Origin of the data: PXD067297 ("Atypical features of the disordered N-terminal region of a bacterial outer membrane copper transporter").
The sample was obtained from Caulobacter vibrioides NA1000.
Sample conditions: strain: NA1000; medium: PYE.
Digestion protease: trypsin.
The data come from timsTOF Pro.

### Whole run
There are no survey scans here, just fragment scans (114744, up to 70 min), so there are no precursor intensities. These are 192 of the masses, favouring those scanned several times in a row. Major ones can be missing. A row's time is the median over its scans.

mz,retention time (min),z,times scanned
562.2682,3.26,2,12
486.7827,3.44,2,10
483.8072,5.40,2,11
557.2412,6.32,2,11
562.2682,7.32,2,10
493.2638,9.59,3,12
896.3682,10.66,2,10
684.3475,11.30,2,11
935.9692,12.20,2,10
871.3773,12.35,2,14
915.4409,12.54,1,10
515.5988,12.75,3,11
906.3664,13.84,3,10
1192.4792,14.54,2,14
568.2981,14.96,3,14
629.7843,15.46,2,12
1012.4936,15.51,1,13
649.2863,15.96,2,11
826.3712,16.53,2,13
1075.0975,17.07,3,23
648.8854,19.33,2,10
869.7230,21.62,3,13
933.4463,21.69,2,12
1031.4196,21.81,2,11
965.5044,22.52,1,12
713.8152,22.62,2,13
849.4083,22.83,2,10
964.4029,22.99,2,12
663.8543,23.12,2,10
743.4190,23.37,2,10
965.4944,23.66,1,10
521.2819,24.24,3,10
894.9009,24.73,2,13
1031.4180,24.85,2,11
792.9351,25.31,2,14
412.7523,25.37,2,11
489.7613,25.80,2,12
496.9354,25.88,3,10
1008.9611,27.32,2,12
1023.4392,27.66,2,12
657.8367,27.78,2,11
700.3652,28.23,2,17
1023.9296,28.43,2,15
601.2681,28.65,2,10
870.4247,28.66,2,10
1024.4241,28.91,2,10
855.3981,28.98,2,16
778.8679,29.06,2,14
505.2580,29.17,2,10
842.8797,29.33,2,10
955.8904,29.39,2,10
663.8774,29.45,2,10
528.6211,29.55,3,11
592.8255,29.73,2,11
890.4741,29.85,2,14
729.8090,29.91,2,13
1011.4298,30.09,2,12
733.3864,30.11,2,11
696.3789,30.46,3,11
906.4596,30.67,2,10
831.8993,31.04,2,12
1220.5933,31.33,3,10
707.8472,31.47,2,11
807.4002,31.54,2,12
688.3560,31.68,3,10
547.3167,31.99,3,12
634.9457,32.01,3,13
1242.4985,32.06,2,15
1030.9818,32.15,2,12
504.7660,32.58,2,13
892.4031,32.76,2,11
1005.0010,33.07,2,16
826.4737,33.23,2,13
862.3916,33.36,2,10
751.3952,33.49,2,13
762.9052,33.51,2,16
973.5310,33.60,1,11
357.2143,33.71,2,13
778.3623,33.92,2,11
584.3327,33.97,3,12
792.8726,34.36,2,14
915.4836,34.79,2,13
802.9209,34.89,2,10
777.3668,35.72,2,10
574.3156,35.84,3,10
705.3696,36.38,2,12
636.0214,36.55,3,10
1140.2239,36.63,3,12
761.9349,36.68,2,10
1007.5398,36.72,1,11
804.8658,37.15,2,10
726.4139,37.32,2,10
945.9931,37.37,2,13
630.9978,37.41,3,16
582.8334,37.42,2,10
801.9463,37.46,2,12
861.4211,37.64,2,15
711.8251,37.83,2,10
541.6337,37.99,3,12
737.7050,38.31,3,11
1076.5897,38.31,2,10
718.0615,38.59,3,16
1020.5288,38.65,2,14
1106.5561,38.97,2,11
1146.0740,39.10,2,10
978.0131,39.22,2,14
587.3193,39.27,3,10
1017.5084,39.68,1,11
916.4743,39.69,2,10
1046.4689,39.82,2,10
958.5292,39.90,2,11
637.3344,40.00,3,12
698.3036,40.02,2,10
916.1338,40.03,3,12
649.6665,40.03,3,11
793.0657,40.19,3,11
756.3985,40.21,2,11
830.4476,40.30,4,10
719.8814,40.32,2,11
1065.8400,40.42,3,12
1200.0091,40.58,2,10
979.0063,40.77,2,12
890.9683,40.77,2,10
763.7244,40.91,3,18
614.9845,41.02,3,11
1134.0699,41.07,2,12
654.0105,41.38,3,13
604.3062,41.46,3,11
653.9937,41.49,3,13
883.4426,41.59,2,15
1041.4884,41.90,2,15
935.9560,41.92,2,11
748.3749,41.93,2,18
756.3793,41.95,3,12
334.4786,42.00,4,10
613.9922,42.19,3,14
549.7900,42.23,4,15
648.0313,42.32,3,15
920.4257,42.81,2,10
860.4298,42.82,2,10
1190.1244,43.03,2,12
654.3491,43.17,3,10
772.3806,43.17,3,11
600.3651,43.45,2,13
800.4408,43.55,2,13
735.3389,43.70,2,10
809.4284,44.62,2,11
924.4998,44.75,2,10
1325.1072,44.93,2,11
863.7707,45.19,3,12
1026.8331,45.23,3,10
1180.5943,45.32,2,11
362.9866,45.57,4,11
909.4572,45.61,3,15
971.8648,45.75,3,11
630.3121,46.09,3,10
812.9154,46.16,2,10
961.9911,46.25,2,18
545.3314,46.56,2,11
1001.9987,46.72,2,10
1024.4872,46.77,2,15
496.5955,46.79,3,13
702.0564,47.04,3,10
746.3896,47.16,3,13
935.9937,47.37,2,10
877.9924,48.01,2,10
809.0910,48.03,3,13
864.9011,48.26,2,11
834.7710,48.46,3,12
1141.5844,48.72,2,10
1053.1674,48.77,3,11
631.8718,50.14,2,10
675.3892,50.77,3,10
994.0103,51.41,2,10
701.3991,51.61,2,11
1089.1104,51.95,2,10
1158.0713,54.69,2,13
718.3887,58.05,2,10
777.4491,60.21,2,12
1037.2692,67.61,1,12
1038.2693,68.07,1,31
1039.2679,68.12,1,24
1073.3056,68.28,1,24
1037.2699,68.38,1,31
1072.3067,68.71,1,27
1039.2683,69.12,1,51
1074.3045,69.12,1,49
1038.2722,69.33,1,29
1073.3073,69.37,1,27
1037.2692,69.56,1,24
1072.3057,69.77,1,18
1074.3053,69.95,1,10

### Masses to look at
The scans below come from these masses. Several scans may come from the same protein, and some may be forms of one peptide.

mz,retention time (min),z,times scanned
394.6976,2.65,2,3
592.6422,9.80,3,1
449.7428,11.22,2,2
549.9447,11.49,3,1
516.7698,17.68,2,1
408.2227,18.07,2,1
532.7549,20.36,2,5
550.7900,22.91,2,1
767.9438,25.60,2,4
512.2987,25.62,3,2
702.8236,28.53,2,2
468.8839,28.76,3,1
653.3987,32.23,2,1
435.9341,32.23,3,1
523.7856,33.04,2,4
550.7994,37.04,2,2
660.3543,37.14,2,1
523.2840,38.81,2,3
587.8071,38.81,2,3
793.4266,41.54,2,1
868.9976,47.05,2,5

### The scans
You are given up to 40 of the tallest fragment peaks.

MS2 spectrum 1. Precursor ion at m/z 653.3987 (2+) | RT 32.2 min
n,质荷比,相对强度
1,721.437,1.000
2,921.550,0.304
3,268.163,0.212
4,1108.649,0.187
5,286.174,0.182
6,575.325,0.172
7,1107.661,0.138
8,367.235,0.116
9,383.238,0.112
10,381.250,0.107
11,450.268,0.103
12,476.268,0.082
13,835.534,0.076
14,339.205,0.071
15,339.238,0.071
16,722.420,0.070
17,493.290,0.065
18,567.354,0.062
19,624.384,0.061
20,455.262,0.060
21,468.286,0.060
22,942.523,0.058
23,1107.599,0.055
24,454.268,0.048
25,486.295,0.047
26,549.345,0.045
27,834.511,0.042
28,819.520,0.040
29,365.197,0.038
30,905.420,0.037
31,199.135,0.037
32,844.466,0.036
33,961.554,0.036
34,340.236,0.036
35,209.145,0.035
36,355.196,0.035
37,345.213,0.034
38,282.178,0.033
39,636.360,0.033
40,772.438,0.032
Rank 1: VVSVSIPIQHVK (prob. 99%)
From: histidine kinase (chvG, A0A0H3C4S8)
Peak assignments: b(3)-18 (268.163); b(3) (286.174); internal PIQ (339.205); b(4)-18 (367.235); y(3) (383.238); b(5)-18 (454.268); y(4)-18 (493.290); b(6)-18 (567.354); internal PIQHV (575.325); y(5) (624.384); y(6) (721.437); y(7) (834.511); y(8) (921.550); y(10) (1107.661)

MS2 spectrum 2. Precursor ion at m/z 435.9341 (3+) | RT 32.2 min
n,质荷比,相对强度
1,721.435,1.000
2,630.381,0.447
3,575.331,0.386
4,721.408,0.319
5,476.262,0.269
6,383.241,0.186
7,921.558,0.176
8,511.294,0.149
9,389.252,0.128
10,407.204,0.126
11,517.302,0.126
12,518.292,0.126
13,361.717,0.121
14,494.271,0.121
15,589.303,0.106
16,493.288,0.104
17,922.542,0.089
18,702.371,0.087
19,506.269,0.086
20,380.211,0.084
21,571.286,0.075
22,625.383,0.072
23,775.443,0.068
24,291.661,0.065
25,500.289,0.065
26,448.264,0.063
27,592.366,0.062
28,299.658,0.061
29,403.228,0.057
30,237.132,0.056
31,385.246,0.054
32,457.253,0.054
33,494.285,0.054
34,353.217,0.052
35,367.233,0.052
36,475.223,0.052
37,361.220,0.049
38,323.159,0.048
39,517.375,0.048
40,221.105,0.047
Same neutral mass as scan 1, at another charge and at about the same time. Shared peaks include that scan's y(3), y(6) and y(8).
Rank 1: VVSVSIPIQHVK (prob. 90%)
From: histidine kinase (chvG, A0A0H3C4S8)
Peak assignments: y(6)^2+ (361.220); b(4)-18 (367.233); y(3) (383.241); b(4) (385.246); internal PIQH (476.262); y(4)-18 (493.288); y(4)-17 (494.271); y(4) (511.294); internal PIQHV (575.331); y(6) (721.435); y(8) (921.558)

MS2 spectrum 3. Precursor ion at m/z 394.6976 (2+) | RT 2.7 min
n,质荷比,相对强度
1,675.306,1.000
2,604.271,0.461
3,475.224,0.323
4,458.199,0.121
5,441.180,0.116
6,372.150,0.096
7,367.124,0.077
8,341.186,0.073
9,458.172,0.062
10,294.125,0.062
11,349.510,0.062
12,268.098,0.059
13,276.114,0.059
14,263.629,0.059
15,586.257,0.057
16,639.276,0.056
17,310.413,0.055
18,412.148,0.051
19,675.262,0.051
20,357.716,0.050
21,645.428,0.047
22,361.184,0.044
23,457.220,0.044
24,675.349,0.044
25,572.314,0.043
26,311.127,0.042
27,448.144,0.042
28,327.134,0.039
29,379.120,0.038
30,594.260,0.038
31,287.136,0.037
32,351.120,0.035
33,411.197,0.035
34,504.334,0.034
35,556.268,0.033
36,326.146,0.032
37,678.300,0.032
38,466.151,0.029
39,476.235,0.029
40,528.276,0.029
Rank 1: IAENGER (prob. 99%)
From: histidine kinase (chvG, A0A0H3C4S8)
Peak assignments: y(2)-17 (287.136); y(5)-17^2+ (294.125); y(3) (361.184); internal AENG (372.150); y(4)-18 (457.220); y(4)-17 (458.199); y(4) (475.224); y(5)-18 (586.257); y(5) (604.271); y(6) (675.306)

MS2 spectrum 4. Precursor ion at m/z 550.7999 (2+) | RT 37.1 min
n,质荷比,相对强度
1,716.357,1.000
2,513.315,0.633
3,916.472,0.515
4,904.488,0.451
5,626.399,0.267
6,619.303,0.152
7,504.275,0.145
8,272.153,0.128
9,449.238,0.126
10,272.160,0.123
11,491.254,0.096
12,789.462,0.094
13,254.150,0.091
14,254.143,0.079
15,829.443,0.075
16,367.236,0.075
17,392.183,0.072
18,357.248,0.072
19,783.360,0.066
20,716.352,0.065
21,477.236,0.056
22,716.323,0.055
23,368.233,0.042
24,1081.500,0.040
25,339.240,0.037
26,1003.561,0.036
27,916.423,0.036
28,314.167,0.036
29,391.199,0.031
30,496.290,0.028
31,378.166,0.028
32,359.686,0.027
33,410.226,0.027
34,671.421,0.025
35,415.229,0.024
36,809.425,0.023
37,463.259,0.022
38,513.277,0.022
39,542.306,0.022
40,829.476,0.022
Rank 1: AISLPDLSER (prob. 99%)
From: histidine kinase (chvG, A0A0H3C4S8)
Peak assignments: b(3)-18 (254.150); b(3) (272.160); b(4)-18 (367.236); y(3) (391.199); y(7)^2+ (415.229); y(4) (504.275); y(5) (619.303); y(6) (716.357); y(7) (829.443); y(8) (916.472)

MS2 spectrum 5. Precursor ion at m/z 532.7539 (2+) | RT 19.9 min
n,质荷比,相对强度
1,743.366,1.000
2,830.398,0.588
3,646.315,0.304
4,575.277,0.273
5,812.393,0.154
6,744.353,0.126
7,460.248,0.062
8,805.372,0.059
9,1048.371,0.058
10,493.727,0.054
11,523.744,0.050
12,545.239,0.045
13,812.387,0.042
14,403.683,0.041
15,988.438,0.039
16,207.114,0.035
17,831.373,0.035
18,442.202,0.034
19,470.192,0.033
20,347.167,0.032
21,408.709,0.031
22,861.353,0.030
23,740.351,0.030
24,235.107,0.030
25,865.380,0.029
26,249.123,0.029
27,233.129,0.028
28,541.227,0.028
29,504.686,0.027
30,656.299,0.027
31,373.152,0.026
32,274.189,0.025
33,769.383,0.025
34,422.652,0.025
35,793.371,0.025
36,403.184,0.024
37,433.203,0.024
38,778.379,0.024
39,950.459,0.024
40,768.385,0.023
Rank 1: SFSPADGEVR (prob. 99%)
From: histidine kinase (chvG, A0A0H3C4S8)
Peak assignments: a(2) (207.114); b(2) (235.107); y(2) (274.189); y(4) (460.248); p-18^2+ (523.744); y(5) (575.277); y(6) (646.315); y(7) (743.366); y(8)-18 (812.387); y(8) (830.398)

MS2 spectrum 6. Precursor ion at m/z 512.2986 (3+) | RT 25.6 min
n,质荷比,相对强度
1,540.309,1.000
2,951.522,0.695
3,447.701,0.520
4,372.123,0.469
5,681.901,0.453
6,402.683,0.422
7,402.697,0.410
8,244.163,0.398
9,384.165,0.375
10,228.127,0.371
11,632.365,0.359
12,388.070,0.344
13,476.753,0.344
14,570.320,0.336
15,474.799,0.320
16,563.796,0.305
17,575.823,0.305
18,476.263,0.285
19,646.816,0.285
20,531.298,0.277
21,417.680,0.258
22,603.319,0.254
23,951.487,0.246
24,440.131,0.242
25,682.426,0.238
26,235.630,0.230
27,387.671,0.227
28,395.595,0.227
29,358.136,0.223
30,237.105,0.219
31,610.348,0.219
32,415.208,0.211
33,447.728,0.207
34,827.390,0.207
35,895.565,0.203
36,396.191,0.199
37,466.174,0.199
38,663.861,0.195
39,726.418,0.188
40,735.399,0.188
Rank 1: ATVIAKPEAIAPEPK (prob. 99%)
From: histidine kinase (chvG, A0A0H3C4S8)
Peak assignments: y(4)^2+ (235.630); y(2) (244.163); y(9)^2+ (476.263); y(10)-18^2+ (531.298); y(10)^2+ (540.309); y(11)^2+ (575.823); y(12)^2+ (632.365); y(13)^2+ (681.901); y(9) (951.522)

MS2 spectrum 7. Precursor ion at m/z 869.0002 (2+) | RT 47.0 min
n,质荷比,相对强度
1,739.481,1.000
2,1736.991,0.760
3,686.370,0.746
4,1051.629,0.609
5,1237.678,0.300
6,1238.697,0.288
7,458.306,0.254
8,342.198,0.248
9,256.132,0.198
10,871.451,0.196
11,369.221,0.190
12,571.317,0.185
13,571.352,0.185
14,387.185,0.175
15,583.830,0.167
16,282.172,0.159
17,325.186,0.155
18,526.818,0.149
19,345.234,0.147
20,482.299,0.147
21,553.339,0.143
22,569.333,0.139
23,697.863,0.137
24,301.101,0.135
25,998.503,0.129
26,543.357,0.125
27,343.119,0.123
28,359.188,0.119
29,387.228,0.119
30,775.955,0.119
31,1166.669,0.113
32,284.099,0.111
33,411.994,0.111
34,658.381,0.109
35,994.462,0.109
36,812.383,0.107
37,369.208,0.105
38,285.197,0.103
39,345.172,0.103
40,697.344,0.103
Rank 1: VSLSLADPSQPAIILGR (prob. 90%)
From: histidine kinase (chvG, A0A0H3C4S8)
Peak assignments: b(4)-18 (369.208); internal SLAD (387.185); b(4) (387.228); y(4) (458.306); b(5)-18 (482.299); b(6)-18 (553.339); b(6) (571.352); y(11)^2+ (583.830); a(7) (658.381); b(7) (686.370); y(7) (739.481); y(15)^2+ (775.955); b(10) (998.503); y(10) (1051.629); y(11) (1166.669); y(12) (1237.678); p (1736.991)

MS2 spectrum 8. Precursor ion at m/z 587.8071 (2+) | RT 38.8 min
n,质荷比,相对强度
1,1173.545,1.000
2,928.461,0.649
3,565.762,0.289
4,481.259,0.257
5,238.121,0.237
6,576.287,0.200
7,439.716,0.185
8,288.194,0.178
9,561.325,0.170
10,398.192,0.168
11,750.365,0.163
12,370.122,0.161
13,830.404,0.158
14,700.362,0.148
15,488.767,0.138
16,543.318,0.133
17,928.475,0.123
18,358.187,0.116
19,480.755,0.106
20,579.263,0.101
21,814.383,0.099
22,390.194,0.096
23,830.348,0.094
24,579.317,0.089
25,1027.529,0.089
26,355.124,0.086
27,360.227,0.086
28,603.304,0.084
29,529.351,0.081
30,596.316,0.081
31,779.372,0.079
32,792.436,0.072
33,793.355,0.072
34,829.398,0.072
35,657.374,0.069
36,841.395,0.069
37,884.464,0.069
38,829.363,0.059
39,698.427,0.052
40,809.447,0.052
Rank 1: FVVELPDARE (prob. 90%)
From: histidine kinase (chvG, A0A0H3C4S8)
Peak assignments: y(6) (700.362); y(7) (829.398); y(8) (928.475); y(9) (1027.529)

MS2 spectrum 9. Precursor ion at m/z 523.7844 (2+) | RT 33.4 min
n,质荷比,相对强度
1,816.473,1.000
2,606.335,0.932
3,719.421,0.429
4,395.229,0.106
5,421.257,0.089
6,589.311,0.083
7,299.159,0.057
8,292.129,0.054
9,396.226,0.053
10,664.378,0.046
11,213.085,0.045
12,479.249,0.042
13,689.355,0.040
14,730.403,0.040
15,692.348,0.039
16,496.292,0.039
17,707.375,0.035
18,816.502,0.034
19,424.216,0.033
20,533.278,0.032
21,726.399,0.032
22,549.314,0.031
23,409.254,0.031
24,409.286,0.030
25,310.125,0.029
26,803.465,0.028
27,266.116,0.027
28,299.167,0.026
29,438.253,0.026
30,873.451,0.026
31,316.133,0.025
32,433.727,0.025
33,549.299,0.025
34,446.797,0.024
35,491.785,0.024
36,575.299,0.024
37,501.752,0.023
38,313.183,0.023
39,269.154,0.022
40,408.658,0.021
Rank 1: ETPIGQVFR (prob. 99%)
From: histidine kinase (chvG, A0A0H3C4S8)
Peak assignments: b(2)-18 (213.085); internal PIGQ (396.226); y(3) (421.257); y(4) (549.314); y(5)-17 (589.311); y(5) (606.335); b(7)-18 (707.375); y(6) (719.421); y(7) (816.473)

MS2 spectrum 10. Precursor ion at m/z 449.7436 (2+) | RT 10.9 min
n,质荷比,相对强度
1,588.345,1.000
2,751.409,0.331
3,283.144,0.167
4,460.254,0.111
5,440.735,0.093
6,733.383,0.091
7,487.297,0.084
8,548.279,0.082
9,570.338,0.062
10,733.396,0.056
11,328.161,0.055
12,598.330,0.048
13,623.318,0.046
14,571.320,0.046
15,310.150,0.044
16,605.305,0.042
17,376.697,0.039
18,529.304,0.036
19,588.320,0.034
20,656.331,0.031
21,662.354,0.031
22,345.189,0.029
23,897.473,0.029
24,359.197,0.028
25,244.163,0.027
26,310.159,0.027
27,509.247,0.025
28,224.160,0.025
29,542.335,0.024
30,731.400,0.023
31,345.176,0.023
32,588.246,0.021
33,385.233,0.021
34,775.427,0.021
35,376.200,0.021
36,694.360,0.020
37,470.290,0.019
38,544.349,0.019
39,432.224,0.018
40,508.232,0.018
Rank 1: FYTSRPK (prob. 99%)
From: histidine kinase (chvG, A0A0H3C4S8)
Peak assignments: y(2) (244.163); a(2) (283.144); b(5)^2+ (328.161); internal TSR (345.189); b(6)^2+ (376.697); p-18^2+ (440.735); y(4) (487.297); y(5)-18 (570.338); y(5)-17 (571.320); y(5) (588.345); y(6)-18 (733.396); y(6) (751.409)

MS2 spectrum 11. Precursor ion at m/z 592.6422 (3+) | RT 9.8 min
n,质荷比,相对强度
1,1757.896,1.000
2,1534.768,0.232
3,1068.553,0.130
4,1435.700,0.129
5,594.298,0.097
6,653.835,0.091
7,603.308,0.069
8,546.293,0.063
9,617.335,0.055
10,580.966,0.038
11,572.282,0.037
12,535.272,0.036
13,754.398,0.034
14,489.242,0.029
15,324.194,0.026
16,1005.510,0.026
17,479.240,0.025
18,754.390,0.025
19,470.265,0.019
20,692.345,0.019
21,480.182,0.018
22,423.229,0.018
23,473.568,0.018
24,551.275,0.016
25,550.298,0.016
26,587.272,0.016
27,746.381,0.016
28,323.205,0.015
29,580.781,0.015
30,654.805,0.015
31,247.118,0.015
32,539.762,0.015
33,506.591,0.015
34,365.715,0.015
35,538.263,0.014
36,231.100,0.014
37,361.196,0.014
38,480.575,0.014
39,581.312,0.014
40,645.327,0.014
Rank 1: QIVETHGGTVHAENRK (prob. 99%)
From: histidine kinase (chvG, A0A0H3C4S8)
Peak assignments: b(3)-18 (323.205); b(3)-17 (324.194); y(13)^3+ (479.240); y(4) (546.293); y(11)-18^2+ (594.298); y(11)^2+ (603.308); y(5) (617.335); y(12)^2+ (653.835); y(6) (754.398); y(10) (1068.553); y(13) (1435.700); y(14) (1534.768)

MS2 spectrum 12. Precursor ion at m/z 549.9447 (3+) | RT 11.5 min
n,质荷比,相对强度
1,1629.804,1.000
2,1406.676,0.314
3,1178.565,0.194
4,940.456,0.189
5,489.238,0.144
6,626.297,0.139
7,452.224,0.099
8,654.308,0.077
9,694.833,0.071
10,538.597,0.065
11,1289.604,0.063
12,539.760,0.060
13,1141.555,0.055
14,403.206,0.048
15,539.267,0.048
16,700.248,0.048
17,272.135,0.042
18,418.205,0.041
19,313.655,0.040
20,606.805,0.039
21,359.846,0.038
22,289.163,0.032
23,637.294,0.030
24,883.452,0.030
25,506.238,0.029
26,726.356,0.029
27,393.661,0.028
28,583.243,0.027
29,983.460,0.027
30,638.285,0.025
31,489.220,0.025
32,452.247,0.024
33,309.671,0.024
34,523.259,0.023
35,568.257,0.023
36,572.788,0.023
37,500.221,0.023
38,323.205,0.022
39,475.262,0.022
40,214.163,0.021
Against scan 11, the neutral mass is about 128.09 Da lighter. Shifted by that mass, divided by the ion's charge: that scan's y(4) to 418.205 (y(3) here), y(5) to 489.238 (y(4) here), y(6) to 626.297 (y(5) here), y(10) to 940.456 (y(9) here), y(11)^2+ to 539.267 (y(10)^2+ here).
Rank 1: QIVETHGGTVHAENR (prob. 99%)
From: histidine kinase (chvG, A0A0H3C4S8)
Peak assignments: y(2)-17 (272.135); y(2) (289.163); y(5)^2+ (313.655); b(3)-18 (323.205); y(3) (418.205); b(4)-18 (452.247); y(4) (489.238); y(10)^2+ (539.267); b(12)-18^2+ (606.805); y(5) (626.297); y(12)^2+ (654.308); y(13)-18^2+ (694.833); y(8) (883.452); y(9) (940.456); b(11)-18 (1141.555); y(11) (1178.565); y(12)-18 (1289.604); y(13) (1406.676)

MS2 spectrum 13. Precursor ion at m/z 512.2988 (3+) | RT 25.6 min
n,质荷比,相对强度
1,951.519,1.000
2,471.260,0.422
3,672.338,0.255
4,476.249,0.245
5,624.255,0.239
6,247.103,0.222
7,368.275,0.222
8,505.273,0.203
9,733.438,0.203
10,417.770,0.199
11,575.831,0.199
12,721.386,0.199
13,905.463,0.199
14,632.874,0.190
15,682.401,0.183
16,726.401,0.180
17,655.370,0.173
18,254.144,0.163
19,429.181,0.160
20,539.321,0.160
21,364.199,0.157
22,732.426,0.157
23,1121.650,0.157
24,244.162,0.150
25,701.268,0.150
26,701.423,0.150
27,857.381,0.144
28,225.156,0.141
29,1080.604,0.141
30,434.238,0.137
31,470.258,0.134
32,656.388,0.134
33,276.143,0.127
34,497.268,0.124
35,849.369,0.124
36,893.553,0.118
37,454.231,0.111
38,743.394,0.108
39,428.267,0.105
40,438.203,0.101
The same precursor as scan 6 and at about the same time. Shared peaks include that scan's y(2), y(9) and y(11)^2+.
Rank 1: ATVIAKPEAIAPEPK (prob. 90%)
From: histidine kinase (chvG, A0A0H3C4S8)
Peak assignments: y(2) (244.162); y(4) (470.258); y(11)^2+ (575.831); y(14)^2+ (732.426); y(9) (951.519)

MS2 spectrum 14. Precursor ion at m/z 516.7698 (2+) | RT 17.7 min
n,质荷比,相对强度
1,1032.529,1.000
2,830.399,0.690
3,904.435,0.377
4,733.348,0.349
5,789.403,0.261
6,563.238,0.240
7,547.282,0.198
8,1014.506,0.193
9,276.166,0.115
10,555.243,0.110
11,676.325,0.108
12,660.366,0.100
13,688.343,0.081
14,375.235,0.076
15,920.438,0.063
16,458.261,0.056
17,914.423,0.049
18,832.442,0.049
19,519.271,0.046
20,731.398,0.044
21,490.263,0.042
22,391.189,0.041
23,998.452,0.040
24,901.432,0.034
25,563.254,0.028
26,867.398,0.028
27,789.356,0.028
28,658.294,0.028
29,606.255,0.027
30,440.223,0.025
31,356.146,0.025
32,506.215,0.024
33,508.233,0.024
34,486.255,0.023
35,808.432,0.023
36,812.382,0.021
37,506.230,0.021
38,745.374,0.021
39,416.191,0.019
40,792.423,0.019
Rank 1: KDELGDLSR (prob. 99%)
From: histidine kinase (chvG, A0A0H3C4S8)
Peak assignments: b(3)-17 (356.146); y(3) (375.235); a(4) (458.261); b(4) (486.255); y(4) (490.263); y(5) (547.282); y(6) (660.366); y(7) (789.403); y(8) (904.435); p (1032.529)

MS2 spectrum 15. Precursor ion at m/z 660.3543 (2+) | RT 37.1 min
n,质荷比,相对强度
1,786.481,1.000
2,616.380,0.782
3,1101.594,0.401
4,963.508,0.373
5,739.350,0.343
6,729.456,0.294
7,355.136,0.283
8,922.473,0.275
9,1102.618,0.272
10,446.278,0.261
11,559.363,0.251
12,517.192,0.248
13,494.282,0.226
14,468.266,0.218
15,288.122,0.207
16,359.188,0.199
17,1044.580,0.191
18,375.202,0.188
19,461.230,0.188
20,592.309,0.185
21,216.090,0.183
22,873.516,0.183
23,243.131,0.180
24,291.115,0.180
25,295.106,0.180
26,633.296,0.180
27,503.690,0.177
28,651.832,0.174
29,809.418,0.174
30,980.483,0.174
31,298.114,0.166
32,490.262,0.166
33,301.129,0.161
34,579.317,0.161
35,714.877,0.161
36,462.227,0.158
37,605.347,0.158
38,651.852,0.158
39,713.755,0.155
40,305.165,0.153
Rank 1: AFGGNSGLGLSIAR (prob. 99%)
From: histidine kinase (chvG, A0A0H3C4S8)
Peak assignments: y(4) (446.278); y(10)^2+ (494.282); y(5) (559.363); y(6) (616.380); p-17^2+ (651.852); y(7) (729.456); y(8) (786.481); y(9) (873.516); y(11) (1044.580); y(12) (1101.594)

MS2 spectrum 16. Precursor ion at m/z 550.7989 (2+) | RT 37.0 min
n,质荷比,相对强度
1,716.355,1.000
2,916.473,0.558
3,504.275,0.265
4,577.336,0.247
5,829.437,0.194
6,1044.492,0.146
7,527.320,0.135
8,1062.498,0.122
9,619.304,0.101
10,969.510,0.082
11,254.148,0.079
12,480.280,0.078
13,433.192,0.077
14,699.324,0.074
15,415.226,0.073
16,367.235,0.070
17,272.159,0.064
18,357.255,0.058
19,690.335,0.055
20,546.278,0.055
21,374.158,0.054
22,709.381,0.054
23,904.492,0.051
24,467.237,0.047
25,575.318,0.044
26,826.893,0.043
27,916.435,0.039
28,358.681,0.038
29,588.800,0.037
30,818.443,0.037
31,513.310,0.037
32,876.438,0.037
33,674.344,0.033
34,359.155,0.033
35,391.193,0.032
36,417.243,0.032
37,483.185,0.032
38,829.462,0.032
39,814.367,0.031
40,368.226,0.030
The same precursor as scan 4 and at about the same time. Recurring here: that scan's b(3), y(3), y(4), y(5), y(6), y(7), y(7)^2+ and y(8).
Rank 1: AISLPDLSER (prob. 99%)
From: histidine kinase (chvG, A0A0H3C4S8)
Peak assignments: b(3)-18 (254.148); b(3) (272.159); y(6)^2+ (358.681); b(4)-18 (367.235); y(3) (391.193); y(7)^2+ (415.226); y(4) (504.275); y(5) (619.304); y(6)-17 (699.324); y(6) (716.355); y(7) (829.437); y(8) (916.473)
Probable second peptide in the scan: SHHALGANSFIEDKDTGELR, 4+, precursor 550.02. Ions: y(3) (417.243); b(4) (433.192); b(5) (546.278); y(6) (690.335); y(9) (1062.498)

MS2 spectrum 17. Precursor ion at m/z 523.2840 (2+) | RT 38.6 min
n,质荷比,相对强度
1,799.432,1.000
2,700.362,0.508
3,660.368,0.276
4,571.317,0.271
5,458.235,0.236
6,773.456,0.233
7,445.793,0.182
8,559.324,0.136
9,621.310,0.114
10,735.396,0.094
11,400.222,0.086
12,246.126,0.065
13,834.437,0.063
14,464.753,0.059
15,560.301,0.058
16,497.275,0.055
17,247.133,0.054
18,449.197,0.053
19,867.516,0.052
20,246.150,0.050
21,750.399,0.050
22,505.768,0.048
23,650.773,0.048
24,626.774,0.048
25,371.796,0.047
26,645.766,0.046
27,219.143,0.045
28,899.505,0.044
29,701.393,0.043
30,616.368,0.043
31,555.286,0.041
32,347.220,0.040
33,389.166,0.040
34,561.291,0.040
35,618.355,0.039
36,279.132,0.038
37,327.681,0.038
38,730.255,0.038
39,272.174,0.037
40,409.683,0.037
Against scan 8, this peptide measures about 129.05 Da lighter. Shifted by that mass: scan 8's y(6) to 571.317 (y(5) here), y(7) to 700.362 (y(6) here), y(8) to 799.432 (y(7) here).
Rank 1: FVVELPDAR (prob. 98%)
From: histidine kinase (chvG, A0A0H3C4S8)
Peak assignments: y(7)^2+ (400.222); y(4) (458.235); y(5) (571.317); y(6) (700.362); y(7) (799.432)

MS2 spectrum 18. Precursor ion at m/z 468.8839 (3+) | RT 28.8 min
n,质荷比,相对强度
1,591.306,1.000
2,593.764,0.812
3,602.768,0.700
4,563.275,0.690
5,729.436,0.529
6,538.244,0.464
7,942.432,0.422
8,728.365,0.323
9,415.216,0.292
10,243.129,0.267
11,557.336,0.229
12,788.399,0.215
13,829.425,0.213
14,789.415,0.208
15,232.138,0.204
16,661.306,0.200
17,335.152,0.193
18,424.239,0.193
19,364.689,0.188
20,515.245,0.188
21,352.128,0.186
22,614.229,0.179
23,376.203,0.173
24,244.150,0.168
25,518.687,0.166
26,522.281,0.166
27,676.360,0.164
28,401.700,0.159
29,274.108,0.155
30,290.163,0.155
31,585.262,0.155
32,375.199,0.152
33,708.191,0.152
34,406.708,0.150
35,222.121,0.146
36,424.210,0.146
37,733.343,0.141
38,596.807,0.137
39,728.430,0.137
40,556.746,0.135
Rank 1: SLEDMTHSLSER (prob. 90%)
From: histidine kinase (chvG, A0A0H3C4S8)
Peak assignments: y(6)^2+ (364.689); y(7)^2+ (415.216); y(9)^2+ (538.244); y(5) (591.306); y(10)-18^2+ (593.764); y(10)^2+ (602.768); y(6) (728.365); y(7) (829.425); y(8)-18 (942.432)

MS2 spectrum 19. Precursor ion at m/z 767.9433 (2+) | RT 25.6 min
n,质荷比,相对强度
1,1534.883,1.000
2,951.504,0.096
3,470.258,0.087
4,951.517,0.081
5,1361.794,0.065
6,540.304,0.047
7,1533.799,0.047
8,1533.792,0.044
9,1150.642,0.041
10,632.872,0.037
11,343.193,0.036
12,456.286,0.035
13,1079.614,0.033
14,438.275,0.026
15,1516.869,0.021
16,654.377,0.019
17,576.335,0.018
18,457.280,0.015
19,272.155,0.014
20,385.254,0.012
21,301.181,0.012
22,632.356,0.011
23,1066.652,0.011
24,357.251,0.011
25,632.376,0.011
Same neutral mass as scan 6, in a different charge state and at about the same time. Shared peaks include that scan's y(9), y(10)^2+ and y(12)^2+.
Rank 1: ATVIAKPEAIAPEPK (prob. 90%)
From: histidine kinase (chvG, A0A0H3C4S8)
Peak assignments: b(5)-18 (438.275); b(5) (456.286); y(4) (470.258); y(10)^2+ (540.304); y(12)^2+ (632.376); y(6) (654.377); y(9) (951.517); y(10) (1079.614); y(11) (1150.642); p (1534.883)

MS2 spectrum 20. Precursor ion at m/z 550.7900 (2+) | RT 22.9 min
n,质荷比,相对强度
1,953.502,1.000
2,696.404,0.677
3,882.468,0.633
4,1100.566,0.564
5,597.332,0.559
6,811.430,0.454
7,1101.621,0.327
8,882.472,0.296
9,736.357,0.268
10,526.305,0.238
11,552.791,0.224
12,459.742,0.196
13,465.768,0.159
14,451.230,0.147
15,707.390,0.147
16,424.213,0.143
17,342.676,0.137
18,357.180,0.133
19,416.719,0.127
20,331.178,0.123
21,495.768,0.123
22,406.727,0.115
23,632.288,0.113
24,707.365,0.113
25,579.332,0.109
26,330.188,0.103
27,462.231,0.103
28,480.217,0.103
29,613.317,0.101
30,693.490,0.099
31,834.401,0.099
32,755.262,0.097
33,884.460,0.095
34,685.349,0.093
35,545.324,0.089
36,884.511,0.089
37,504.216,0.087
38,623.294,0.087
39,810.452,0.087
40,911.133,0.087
Rank 1: FAADVAHEIK (prob. 99%)
From: histidine kinase (chvG, A0A0H3C4S8)
Peak assignments: internal AHEI (451.230); y(4) (526.305); y(5)-18 (579.332); y(5) (597.332); y(6) (696.404); y(7) (811.430); y(8) (882.468); y(9) (953.502); p (1100.566)

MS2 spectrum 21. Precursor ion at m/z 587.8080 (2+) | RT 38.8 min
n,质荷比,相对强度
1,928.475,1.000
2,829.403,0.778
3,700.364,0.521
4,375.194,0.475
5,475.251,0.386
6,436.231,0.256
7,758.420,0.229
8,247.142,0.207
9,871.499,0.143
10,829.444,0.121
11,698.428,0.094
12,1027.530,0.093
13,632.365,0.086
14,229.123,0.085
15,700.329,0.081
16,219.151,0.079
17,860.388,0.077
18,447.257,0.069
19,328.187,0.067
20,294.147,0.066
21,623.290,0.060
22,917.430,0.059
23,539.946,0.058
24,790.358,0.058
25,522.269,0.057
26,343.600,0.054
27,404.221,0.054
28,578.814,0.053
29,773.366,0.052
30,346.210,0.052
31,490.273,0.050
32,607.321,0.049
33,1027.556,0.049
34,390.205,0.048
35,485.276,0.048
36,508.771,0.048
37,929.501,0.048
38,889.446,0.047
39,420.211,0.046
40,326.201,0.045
Same precursor as scan 8 and at about the same time. Recurring here: scan 8's y(6), y(7), y(8) and y(9).
Rank 1: FVVELPDARE (prob. 99%)
From: histidine kinase (chvG, A0A0H3C4S8)
Peak assignments: a(2) (219.151); b(2) (247.142); y(5)^2+ (294.147); internal VVE (328.187); b(3) (346.210); y(3) (375.194); a(4) (447.257); b(4) (475.251); p-18^2+ (578.814); y(6) (700.364); y(7) (829.403); y(8) (928.475); y(9) (1027.530); b(9) (1027.556)

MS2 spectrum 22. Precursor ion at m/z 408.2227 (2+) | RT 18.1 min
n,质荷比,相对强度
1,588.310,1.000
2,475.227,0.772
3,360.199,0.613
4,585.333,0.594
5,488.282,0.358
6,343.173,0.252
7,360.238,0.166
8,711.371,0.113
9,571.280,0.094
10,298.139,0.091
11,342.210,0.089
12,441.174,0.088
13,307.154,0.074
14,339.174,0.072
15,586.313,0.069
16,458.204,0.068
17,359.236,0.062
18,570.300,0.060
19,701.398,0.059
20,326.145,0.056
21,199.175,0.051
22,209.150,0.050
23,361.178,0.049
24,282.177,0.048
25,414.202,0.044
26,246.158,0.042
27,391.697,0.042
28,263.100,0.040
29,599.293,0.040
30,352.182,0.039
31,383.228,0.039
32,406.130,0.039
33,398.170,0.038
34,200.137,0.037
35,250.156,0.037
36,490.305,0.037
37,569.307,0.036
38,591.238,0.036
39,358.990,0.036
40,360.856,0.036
Rank 1: NLIDNAR (prob. 99%)
From: histidine kinase (chvG, A0A0H3C4S8)
Peak assignments: a(2) (200.137); y(2) (246.158); y(3)-17 (343.173); y(3) (360.199); internal IDNA (414.202); y(4)-17 (458.204); y(4) (475.227); b(5) (570.300); y(5)-17 (571.280); y(5) (588.310); y(6) (701.398)

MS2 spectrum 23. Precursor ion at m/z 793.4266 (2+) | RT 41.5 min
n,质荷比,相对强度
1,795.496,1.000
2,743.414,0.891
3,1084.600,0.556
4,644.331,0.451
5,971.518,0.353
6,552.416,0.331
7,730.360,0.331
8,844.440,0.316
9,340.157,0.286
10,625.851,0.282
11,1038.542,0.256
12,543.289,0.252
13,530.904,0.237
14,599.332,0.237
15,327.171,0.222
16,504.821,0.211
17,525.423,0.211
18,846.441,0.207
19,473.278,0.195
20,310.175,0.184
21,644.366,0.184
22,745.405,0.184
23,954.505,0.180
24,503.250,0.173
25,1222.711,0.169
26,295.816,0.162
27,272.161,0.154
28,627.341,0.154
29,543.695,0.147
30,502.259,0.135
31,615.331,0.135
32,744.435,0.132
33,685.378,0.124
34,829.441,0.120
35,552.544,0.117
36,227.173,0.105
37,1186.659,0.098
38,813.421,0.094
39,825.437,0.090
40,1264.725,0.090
Rank 1: SAIETLDLVTEPAAR (prob. 99%)
From: histidine kinase (chvG, A0A0H3C4S8)
Peak assignments: b(3) (272.161); b(5) (502.259); y(5) (543.289); b(6) (615.331); y(6) (644.331); b(7) (730.360); y(7) (743.414); b(8)-18 (825.437); y(9)-17 (954.505); y(9) (971.518); y(10) (1084.600)

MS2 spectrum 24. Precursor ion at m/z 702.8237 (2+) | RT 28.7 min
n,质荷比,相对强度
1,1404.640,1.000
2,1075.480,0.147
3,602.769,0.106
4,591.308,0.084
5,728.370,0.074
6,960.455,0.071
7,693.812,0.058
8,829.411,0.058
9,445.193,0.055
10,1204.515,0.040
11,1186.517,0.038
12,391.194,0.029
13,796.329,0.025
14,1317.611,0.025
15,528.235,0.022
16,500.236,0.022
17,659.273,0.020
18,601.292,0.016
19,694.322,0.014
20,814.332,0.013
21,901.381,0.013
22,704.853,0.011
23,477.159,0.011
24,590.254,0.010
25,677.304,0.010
Same neutral mass as scan 18, in a different charge state and at about the same time. The peaks in common include that scan's y(5), y(6), y(7) and y(10)^2+.
Rank 1: SLEDMTHSLSER (prob. 99%)
From: histidine kinase (chvG, A0A0H3C4S8)
Peak assignments: y(3) (391.194); b(4) (445.193); y(5) (591.308); y(10)^2+ (602.769); b(6)-18 (659.273); p-18^2+ (693.812); p-17^2+ (694.322); y(6) (728.370); b(7)-18 (796.329); b(7) (814.332); y(7) (829.411); b(8) (901.381); y(8) (960.455); y(9) (1075.480); y(10)-18 (1186.517); y(10) (1204.515); y(11) (1317.611); p (1404.640)

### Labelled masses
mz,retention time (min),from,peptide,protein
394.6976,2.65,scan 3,IAENGER,chvG
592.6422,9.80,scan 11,QIVETHGGTVHAENRK,chvG
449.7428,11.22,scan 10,FYTSRPK,chvG
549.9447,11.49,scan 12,QIVETHGGTVHAENR,chvG
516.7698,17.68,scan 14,KDELGDLSR,chvG
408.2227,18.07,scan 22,NLIDNAR,chvG
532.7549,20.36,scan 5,SFSPADGEVR,chvG
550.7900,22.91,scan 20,FAADVAHEIK,chvG
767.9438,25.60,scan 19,ATVIAKPEAIAPEPK,chvG
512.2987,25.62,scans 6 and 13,ATVIAKPEAIAPEPK,chvG
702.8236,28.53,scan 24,SLEDMTHSLSER,chvG
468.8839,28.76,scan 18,SLEDMTHSLSER,chvG
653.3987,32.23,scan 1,VVSVSIPIQHVK,chvG
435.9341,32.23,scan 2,VVSVSIPIQHVK,chvG
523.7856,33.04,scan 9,ETPIGQVFR,chvG
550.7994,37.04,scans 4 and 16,AISLPDLSER,chvG
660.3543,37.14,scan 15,AFGGNSGLGLSIAR,chvG
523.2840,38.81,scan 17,FVVELPDAR,chvG
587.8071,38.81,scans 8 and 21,FVVELPDARE,chvG
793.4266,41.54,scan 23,SAIETLDLVTEPAAR,chvG
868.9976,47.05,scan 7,VSLSLADPSQPAIILGR,chvG

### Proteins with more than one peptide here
- Scans 1, 2, 3, 4, 5, 6, 7, 8, 9, 10, 11, 12, 13, 14, 15, 16, 17, 18, 19, 20, 21, 22, 23 and 24: 18 peptides of histidine kinase (chvG, A0A0H3C4S8). These scans cover residues 2-16, 181-199, 266-296, 303-312, 320-334, 401-443, 476-482, 485-514 and 525-534 of its 534 residues.